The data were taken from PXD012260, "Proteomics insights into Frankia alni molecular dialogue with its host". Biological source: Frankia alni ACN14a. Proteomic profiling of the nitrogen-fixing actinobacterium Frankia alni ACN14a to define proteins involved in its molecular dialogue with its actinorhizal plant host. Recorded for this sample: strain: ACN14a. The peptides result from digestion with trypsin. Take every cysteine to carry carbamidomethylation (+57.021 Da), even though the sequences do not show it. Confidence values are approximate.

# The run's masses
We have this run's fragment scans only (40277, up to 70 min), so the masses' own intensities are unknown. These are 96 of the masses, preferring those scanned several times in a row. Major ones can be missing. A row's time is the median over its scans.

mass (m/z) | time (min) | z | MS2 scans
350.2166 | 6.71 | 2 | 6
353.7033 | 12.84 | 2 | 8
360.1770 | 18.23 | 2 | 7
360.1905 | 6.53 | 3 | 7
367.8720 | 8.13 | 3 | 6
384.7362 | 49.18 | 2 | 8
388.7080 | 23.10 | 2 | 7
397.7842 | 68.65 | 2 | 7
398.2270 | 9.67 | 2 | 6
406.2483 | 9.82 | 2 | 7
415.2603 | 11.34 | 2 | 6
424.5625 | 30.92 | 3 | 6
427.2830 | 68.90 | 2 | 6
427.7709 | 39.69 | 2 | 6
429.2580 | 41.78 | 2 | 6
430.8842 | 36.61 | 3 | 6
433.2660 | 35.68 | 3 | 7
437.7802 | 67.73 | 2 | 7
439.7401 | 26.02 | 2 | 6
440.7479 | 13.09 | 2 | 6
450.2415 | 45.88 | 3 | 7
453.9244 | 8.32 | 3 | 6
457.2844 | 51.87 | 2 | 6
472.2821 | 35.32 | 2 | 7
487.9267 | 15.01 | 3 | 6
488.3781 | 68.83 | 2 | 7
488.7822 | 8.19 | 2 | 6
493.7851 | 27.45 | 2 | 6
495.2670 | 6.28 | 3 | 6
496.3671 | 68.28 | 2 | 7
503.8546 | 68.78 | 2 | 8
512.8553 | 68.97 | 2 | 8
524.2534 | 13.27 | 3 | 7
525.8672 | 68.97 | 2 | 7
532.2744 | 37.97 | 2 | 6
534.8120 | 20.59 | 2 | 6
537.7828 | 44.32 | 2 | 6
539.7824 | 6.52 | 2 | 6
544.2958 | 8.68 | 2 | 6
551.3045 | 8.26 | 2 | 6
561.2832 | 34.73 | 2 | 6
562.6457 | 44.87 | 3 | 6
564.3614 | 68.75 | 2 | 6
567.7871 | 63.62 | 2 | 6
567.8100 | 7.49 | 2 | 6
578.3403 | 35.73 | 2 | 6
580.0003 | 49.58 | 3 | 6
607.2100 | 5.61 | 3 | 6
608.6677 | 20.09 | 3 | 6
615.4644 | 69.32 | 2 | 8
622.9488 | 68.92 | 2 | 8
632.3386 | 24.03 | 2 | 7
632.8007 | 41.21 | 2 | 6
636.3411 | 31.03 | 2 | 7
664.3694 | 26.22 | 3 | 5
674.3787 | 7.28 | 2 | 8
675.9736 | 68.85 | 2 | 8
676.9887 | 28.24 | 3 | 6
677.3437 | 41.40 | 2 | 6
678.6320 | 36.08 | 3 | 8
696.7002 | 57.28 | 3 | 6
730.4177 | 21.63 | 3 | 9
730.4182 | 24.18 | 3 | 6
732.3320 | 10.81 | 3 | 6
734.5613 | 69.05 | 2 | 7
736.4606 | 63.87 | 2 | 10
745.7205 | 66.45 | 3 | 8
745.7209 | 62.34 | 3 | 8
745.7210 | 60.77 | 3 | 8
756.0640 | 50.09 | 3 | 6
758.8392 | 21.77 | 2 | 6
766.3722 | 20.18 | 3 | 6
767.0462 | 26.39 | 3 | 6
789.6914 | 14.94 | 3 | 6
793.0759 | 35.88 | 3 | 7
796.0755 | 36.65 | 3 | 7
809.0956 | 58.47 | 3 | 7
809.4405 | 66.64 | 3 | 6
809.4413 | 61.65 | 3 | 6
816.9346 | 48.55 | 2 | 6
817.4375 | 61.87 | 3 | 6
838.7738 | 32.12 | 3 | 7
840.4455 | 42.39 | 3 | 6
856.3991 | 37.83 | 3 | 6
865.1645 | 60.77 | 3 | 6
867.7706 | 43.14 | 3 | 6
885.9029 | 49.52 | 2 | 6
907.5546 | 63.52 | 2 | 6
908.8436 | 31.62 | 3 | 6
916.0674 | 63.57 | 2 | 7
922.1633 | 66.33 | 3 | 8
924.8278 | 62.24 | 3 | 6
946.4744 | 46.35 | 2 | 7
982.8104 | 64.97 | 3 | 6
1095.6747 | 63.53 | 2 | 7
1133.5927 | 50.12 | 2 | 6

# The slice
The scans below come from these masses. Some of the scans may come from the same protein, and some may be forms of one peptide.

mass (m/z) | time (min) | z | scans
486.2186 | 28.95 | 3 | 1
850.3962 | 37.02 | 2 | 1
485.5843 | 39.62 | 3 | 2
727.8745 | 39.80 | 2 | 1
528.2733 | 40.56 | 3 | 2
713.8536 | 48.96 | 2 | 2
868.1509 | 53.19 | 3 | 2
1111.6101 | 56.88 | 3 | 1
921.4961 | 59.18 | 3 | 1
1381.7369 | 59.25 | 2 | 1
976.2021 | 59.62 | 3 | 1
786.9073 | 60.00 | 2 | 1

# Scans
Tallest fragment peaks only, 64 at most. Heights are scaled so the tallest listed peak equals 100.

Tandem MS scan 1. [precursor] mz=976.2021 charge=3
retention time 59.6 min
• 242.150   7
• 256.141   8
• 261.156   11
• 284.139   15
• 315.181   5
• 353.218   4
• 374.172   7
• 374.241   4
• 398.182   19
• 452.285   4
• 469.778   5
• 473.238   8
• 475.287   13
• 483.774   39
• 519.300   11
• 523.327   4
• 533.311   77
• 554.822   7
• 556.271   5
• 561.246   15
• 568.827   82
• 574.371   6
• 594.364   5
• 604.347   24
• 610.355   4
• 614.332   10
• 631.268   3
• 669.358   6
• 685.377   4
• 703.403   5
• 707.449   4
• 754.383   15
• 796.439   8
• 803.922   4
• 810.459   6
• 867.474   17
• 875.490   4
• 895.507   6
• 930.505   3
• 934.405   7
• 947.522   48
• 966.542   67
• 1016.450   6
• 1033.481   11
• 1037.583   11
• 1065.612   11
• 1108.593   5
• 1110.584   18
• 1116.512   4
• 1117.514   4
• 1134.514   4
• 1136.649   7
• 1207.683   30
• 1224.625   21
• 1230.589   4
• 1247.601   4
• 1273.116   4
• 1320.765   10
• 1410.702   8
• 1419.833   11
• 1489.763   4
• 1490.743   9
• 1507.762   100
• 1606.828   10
Assigned peaks:
261.156	y2+
374.241	y3+
475.287	y4+
703.403	y6+
947.522	y8+
1110.584	y9+
1224.625	y10+
1410.702	y11+
1507.762	y12+
754.383	y12++
1606.828	y13+
803.922	y13++
614.332	b5+
810.459	b7+
867.474	b8+
966.542	b9+
483.774	b9++
1065.612	b10+
533.311	b10++
1136.649	b11+
568.827	b11++
1207.683	b12+
604.347	b12++
1320.765	b13+
1419.833	b14+
930.505	y8-NH3+
1489.763	y12-H2O+
1490.743	y12-NH3+
242.150	int. VAA
284.139	int. PW
315.181	int. WK
353.218	int. PVGV
374.172	int. PFE
398.182	int. PWN
452.285	int. PVGVV
473.238	int. PFEV
523.327	int. PVGVVA
561.246	int. PWNY
Matches:
- AVWKEPVGVVAAIVPWNYPFEVTINK (99%)

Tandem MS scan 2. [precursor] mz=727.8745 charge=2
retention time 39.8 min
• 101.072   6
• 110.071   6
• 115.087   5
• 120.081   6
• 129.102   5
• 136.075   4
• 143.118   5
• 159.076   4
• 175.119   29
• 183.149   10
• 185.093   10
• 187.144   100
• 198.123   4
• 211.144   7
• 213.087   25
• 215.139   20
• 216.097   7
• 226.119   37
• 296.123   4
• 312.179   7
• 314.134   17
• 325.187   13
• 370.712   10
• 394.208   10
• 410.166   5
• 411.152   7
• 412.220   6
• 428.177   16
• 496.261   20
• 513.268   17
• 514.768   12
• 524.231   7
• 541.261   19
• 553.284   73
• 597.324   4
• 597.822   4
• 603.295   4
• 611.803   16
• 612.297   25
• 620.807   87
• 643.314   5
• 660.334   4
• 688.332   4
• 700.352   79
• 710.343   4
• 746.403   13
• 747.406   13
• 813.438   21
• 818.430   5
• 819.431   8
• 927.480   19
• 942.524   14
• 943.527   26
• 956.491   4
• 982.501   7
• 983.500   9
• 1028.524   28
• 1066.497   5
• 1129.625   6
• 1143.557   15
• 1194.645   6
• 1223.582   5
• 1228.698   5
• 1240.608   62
Assigned peaks:
175.119	y1+
312.179	y2+
496.261	y4+
553.284	y5+
700.352	y6+
813.438	y7+
927.480	y8+
1028.524	y9+
514.768	y9++
1240.608	y11+
620.807	y11++
215.139	b2+
1223.582	y11-NH3+
611.803	y11-H2O++
612.297	y11-NH3++
187.144	a2+
183.149	int. LP-CO
185.093	int. PS
211.144	int. LP
213.087	int. PD
216.097	int. TN
296.123	int. PDT-H2O
314.134	int. PDT
428.177	int. PDTN
541.261	int. PDTNL
688.332	int. PDTNLF
110.071	imm(H)
120.081	imm(F)
Matches:
- TLPDTNLFGPSHR (99%)

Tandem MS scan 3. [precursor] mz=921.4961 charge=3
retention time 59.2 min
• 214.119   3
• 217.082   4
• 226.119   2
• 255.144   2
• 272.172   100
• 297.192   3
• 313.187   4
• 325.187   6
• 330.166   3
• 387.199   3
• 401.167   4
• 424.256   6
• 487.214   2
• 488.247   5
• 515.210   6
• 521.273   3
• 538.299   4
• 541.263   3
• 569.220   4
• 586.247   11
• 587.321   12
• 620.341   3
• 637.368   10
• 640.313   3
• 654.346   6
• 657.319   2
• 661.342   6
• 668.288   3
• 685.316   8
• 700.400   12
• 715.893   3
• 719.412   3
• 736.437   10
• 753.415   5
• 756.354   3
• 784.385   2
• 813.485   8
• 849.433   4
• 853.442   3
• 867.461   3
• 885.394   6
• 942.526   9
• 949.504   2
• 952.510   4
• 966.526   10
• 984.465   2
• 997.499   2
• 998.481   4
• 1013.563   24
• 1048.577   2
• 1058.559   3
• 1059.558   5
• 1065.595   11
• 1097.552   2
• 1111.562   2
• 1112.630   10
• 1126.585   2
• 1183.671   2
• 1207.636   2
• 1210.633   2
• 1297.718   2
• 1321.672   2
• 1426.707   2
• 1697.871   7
Assigned peaks:
272.172	y2+
387.199	y3+
488.247	y4+
587.321	y5+
700.400	y6+
813.485	y7+
942.526	y8+
1013.563	y9+
1112.630	y10+
1183.671	y11+
1297.718	y12+
1697.871	y16+
849.433	y16++
217.082	b2+
330.166	b3+
654.346	b7+
753.415	b8+
867.461	b9+
966.526	b10+
1065.595	b11+
255.144	y2-NH3+
949.504	b10-NH3+
1048.577	b11-NH3+
214.119	int. VN
226.119	int. PAG
313.187	int. VVN
325.187	int. PAGV
401.167	int. PTSD
424.256	int. PAGVV
515.210	int. PTSDN
538.299	int. PAGVVN
586.247	int. PTSDNA
Matches:
- TDIPAGVVNVVPTSDNAVAELLVTDPR (90%)

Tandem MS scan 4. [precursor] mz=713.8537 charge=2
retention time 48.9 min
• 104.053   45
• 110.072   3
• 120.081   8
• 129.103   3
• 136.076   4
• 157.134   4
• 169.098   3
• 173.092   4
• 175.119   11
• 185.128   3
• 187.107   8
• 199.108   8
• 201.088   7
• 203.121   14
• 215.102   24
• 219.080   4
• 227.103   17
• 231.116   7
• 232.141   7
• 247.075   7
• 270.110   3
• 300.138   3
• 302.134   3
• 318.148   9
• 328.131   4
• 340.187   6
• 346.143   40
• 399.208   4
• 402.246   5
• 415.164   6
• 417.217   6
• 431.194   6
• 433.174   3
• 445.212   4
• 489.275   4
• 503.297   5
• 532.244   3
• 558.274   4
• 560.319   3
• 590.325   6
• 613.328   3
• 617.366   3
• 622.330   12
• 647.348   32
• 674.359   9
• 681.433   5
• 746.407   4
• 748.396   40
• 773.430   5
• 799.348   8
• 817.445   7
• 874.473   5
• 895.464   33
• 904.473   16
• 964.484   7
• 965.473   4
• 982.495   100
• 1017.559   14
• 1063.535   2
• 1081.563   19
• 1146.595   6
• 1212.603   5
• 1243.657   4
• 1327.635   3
Assigned peaks:
175.119	y1+
232.141	y2+
402.246	y4+
503.297	y5+
590.325	y6+
647.348	y7+
748.396	y8+
895.464	y9+
982.495	y10+
1081.563	y11+
1212.603	y12+
1327.635	y13+
215.102	b2+
346.143	b3+
445.212	b4+
532.244	b5+
964.484	y10-H2O+
965.473	y10-NH3+
328.131	b3-H2O+
187.107	a2+
318.148	a3+
417.217	a4+
203.121	int. MV-CO
219.080	int. DM-CO
231.116	int. MV
247.075	int. DM
433.174	int. DMVS
104.053	imm(M)
120.081	imm(F)
Matches:
- VDMVSFTGSTGIGR (99%)

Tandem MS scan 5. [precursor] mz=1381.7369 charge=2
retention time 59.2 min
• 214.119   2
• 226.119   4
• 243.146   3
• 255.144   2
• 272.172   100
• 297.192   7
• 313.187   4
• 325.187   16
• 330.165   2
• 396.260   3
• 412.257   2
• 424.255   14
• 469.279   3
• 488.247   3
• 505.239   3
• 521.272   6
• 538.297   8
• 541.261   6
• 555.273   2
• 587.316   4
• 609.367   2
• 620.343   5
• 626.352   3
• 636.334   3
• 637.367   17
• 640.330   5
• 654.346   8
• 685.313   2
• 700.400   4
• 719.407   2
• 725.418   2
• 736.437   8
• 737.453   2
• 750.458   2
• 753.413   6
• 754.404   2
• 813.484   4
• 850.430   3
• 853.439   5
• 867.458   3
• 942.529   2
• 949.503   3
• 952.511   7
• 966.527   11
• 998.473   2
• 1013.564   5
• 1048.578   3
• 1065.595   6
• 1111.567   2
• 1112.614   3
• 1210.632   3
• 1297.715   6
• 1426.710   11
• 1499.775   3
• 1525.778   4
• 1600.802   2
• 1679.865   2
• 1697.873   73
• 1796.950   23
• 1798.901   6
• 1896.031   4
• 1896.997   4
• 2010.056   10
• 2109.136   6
The same neutral mass as scan 3, at another charge and at about the same time. Shared peaks include scan 3's y4+, y5+, y6+, y7+, y8+, y9+, y12+ and y16+.
Assigned peaks:
272.172	y2+
488.247	y4+
587.316	y5+
700.400	y6+
813.484	y7+
942.529	y8+
1013.564	y9+
1297.715	y12+
1499.775	y14+
1697.873	y16+
1796.950	y17+
2010.056	y19+
2109.136	y20+
330.165	b3+
555.273	b6+
654.346	b7+
753.413	b8+
867.458	b9+
966.527	b10+
1065.595	b11+
255.144	y2-NH3+
1679.865	y16-H2O+
636.334	b7-H2O+
850.430	b9-NH3+
949.503	b10-NH3+
1048.578	b11-NH3+
626.352	a7+
725.418	a8+
214.119	int. VN
226.119	int. PAG
313.187	int. VVN
325.187	int. PAGV
412.257	int. VVNV
424.255	int. PAGVV
538.297	int. PAGVVN
Matches:
- TDIPAGVVNVVPTSDNAVAELLVTDPR (99%)

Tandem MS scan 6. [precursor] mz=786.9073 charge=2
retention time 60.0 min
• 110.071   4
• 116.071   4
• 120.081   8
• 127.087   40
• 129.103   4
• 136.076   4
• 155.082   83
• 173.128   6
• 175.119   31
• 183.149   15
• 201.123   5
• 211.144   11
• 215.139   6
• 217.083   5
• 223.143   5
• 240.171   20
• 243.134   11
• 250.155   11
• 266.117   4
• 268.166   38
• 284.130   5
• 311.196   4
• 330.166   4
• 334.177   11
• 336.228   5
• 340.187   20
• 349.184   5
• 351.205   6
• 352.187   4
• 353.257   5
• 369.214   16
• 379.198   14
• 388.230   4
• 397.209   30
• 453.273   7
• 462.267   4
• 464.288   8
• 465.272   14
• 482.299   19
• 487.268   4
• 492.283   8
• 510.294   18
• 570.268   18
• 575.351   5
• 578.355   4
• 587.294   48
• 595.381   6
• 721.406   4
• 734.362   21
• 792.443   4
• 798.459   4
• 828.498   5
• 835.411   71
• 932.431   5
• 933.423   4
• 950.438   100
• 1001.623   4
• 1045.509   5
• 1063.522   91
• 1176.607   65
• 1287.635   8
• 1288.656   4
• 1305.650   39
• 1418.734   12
Assigned peaks:
175.119	y1+
587.294	y4+
734.362	y5+
835.411	y6+
950.438	y7+
1063.522	y8+
1176.607	y9+
1305.650	y10+
1418.734	y11+
155.082	b2+
268.166	b3+
397.209	b4+
510.294	b5+
570.268	y4-NH3+
932.431	y7-H2O+
1045.509	y8-H2O+
1287.635	y10-H2O+
250.155	b3-H2O+
379.198	b4-H2O+
492.283	b5-H2O+
127.087	a2+
240.171	a3+
369.214	a4+
482.299	a5+
183.149	int. PL-CO
211.144	int. PL
215.139	int. LE-CO
217.083	int. DT
243.134	int. LE
330.166	int. IDT
340.187	int. PLE
453.273	int. PLEL
120.081	imm(F)
Matches:
- GPLELIDTFPWER (99%)

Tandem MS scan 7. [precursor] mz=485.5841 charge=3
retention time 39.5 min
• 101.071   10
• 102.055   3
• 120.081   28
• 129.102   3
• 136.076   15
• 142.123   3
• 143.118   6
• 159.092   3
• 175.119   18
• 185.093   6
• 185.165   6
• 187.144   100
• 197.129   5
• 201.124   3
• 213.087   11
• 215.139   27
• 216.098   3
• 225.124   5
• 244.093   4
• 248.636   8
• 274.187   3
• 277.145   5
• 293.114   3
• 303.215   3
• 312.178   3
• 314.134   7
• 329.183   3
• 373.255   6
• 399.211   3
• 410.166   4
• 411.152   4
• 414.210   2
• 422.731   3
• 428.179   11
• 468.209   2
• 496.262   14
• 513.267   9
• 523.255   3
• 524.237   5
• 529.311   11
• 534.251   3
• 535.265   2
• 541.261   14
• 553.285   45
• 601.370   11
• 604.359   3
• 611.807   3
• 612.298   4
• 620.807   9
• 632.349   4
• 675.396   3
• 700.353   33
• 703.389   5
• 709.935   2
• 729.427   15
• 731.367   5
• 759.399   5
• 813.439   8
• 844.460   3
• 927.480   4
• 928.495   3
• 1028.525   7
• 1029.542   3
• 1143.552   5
The same neutral mass as scan 2, at another charge and at about the same time. Shared peaks include scan 2's y2+, y4+, y5+, y6+, y7+, y8+, y9+ and y11++.
Assigned peaks:
175.119	y1+
312.178	y2+
399.211	y3+
496.262	y4+
248.636	y4++
553.285	y5+
277.145	y5++
700.353	y6+
813.439	y7+
927.480	y8+
1028.525	y9+
620.807	y11++
414.210	y11+++
215.139	b2+
611.807	y11-H2O++
612.298	y11-NH3++
197.129	b2-H2O+
187.144	a2+
185.093	int. PS
213.087	int. PD
216.098	int. TN
314.134	int. PDT
329.183	int. TNL
428.179	int. PDTN
541.261	int. PDTNL
120.081	imm(F)
Matches:
- TLPDTNLFGPSHR (99%)

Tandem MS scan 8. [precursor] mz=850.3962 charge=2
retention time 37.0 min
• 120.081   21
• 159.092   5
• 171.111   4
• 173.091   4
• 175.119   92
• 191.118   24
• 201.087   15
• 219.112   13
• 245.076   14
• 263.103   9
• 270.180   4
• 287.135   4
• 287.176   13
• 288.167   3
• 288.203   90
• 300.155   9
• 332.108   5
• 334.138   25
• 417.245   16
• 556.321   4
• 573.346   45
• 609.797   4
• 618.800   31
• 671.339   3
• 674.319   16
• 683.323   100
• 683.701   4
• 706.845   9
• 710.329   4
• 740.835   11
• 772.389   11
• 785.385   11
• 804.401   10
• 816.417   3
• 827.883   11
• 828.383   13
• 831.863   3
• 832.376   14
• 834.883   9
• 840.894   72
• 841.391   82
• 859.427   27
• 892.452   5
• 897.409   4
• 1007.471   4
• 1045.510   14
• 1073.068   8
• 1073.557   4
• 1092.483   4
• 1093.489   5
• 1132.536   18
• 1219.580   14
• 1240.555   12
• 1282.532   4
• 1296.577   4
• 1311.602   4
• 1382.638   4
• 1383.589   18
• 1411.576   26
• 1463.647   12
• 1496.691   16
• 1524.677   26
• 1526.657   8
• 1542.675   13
Assigned peaks:
175.119	y1+
288.203	y2+
417.245	y3+
573.346	y4+
618.800	y10++
683.323	y11++
740.835	y12++
219.112	b2+
334.138	b3+
1282.532	b11+
1411.576	b12+
556.321	y4-NH3+
772.389	y6-NH3+
859.427	y7-NH3+
1045.510	y8-NH3+
1132.536	y9-NH3+
1219.580	y10-NH3+
609.797	y10-H2O++
674.319	y11-H2O++
1463.647	y12-NH3+
191.118	a2+
245.076	int. DE
263.103	int. FD
332.108	int. DES
120.081	imm(F)
159.092	imm(W)
Matches:
- AFDESSWSTDRELR selected as M+1 (99%)

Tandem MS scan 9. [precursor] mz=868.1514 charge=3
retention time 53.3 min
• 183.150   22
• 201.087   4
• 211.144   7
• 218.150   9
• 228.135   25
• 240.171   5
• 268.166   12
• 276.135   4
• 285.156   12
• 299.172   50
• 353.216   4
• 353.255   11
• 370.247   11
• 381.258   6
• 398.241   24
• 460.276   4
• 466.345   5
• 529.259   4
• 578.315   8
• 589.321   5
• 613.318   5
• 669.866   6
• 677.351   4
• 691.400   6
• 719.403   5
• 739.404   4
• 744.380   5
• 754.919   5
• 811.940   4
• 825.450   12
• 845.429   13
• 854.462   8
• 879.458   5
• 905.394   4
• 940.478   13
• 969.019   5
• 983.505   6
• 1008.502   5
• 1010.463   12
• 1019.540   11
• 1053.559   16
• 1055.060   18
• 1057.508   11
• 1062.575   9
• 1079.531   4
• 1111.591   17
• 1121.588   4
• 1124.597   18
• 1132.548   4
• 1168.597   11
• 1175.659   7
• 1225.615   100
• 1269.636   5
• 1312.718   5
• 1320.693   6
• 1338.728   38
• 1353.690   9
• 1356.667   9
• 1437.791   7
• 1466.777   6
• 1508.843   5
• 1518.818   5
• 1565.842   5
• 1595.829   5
Assigned peaks:
744.380	y6+
845.429	y7+
1057.508	y9+
529.259	y9++
1353.690	y12+
677.351	y12++
1466.777	y13+
1565.842	y14+
969.019	y18++
1019.540	y19++
1055.060	y20++
268.166	b3+
240.171	a3+
Matches:
- LGPILATGNTVVLKPAPDTPWNATR (99%)

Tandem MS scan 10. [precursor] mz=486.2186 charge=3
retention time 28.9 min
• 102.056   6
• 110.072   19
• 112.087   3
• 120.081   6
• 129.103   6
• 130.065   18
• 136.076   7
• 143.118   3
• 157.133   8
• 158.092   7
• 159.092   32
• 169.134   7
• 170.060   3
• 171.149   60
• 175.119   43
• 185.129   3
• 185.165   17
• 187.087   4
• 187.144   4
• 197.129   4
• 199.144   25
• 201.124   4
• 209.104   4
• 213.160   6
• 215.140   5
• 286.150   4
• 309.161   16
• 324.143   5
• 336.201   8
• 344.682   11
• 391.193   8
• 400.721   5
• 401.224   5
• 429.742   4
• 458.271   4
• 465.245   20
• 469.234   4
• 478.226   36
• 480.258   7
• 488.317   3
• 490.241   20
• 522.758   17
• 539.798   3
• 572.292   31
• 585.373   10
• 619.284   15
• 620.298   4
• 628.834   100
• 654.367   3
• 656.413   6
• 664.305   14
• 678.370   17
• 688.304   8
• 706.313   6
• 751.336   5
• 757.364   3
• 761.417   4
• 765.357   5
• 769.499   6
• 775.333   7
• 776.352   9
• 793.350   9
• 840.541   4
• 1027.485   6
Assigned peaks:
175.119	y1+
391.193	y3+
478.226	y4+
664.305	y5+
751.336	y6+
490.241	b4+
619.284	b5+
706.313	b6+
793.350	b7+
158.092	y1-NH3+
324.143	y5-NH3++
688.304	b6-H2O+
775.333	b7-H2O+
765.357	a7+
102.056	imm(E)
112.087	imm(R-NH3)
120.081	imm(F)
159.092	imm(W)
Matches:
- RAFDESSWSTDR (99%)

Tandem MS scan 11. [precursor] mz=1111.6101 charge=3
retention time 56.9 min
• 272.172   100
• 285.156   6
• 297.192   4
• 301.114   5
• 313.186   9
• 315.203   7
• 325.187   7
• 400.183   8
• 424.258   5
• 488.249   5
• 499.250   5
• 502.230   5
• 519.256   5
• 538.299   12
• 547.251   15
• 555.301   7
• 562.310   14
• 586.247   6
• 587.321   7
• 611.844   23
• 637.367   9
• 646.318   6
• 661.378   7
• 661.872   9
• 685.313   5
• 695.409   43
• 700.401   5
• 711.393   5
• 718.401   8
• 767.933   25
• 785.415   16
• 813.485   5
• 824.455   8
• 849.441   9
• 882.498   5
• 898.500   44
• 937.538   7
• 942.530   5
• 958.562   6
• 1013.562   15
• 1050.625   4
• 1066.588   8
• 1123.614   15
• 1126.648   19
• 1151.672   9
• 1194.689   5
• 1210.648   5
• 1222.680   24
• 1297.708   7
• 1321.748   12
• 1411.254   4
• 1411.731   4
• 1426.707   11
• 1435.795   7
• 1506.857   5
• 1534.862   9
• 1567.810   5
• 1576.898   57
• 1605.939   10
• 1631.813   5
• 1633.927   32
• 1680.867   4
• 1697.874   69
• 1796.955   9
Assigned peaks:
272.172	y2+
488.249	y4+
587.321	y5+
700.401	y6+
813.485	y7+
942.530	y8+
1013.562	y9+
1297.708	y12+
1697.874	y16+
849.441	y16++
1796.955	y17+
785.415	b7+
898.500	b8+
1066.588	b10+
1123.614	b11+
562.310	b11++
1222.680	b12+
611.844	b12++
1321.748	b13+
661.378	b13++
1435.795	b14+
718.401	b14++
1534.862	b15+
767.933	b15++
1633.927	b16+
285.156	y5-H2O++
1194.689	a12+
1506.857	a15+
1605.939	a16+
301.114	int. DNA
313.186	int. VVN
325.187	int. PAGV
400.183	int. DNAV
424.258	int. PAGVV
502.230	int. ERTD
538.299	int. PAGVVN
586.247	int. PTSDNA
Matches:
- IVAERTDIPAGVVNVVPTSDNAVAELLVTDPR selected as M+2 (99%)

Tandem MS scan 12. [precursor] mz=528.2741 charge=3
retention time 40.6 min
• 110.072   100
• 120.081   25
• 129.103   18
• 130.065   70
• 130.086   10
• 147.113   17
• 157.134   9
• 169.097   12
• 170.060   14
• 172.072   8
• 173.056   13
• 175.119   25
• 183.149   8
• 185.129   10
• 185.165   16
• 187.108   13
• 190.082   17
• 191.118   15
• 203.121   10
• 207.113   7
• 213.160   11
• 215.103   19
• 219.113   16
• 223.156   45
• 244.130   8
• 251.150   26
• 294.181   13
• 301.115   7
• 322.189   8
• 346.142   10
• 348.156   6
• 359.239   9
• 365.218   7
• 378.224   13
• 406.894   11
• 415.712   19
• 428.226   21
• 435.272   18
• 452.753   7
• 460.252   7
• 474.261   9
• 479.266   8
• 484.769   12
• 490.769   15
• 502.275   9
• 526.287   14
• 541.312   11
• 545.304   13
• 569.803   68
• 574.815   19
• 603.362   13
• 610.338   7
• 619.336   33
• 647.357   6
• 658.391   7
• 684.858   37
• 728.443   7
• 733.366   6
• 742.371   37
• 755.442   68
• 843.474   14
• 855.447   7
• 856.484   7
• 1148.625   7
Against scan 4, this peptide measures about 156.11 Da heavier. Shared peaks include that scan's b2+, b3+ and y1+.
Assigned peaks:
175.119	y1+
452.753	y9++
526.287	y10++
569.803	y11++
619.336	y12++
684.858	y13++
742.371	y14++
215.103	b2+
346.142	b3+
610.338	y12-H2O++
733.366	y14-H2O++
187.108	a2+
120.081	imm(F)
Matches:
- VDMVSFTGSTGIGRR (99%)
Likely co-fragmented peptide: HIALPAHDLLHAFK (3+), giving y1+ 147.113, b2+ 251.150, y2+ 294.181, b3+ 322.189, y3+ 365.218, b4+ 435.272, y4+ 502.275, b6+ 603.362, y6+ 728.443, y7+ 843.474, b8+ 855.447, y10+ 1148.625

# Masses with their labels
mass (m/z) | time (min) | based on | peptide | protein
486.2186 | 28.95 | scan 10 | RAFDESSWSTDR | Aldehyde dehydrogenase (Q0RTV7)
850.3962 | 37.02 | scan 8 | AFDESSWSTDRELR selected as M+1 | Aldehyde dehydrogenase (Q0RTV7)
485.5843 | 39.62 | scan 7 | TLPDTNLFGPSHR | Aldehyde dehydrogenase (Q0RTV7)
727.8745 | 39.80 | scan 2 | TLPDTNLFGPSHR | Aldehyde dehydrogenase (Q0RTV7)
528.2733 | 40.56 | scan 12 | VDMVSFTGSTGIGRR | Aldehyde dehydrogenase (Q0RTV7)
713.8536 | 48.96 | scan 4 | VDMVSFTGSTGIGR | Aldehyde dehydrogenase (Q0RTV7)
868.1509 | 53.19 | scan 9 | LGPILATGNTVVLKPAPDTPWNATR | Aldehyde dehydrogenase (Q0RTV7)
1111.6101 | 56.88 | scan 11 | IVAERTDIPAGVVNVVPTSDNAVAELLVTDPR selected as M+2 | Aldehyde dehydrogenase (Q0RTV7)
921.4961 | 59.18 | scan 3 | TDIPAGVVNVVPTSDNAVAELLVTDPR | Aldehyde dehydrogenase (Q0RTV7)
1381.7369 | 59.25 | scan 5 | TDIPAGVVNVVPTSDNAVAELLVTDPR | Aldehyde dehydrogenase (Q0RTV7)
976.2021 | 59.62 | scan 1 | AVWKEPVGVVAAIVPWNYPFEVTINK | Aldehyde dehydrogenase (Q0RTV7)
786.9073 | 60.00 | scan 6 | GPLELIDTFPWER | Aldehyde dehydrogenase (Q0RTV7)

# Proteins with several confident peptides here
- Scans 1, 2, 3, 4, 5, 6, 7, 8, 9, 10, 11 and 12: 10 peptides of Aldehyde dehydrogenase (FRAAL0315, Q0RTV7). These scans cover residues 62-76, 124-200 and 204-250 of its 494 residues.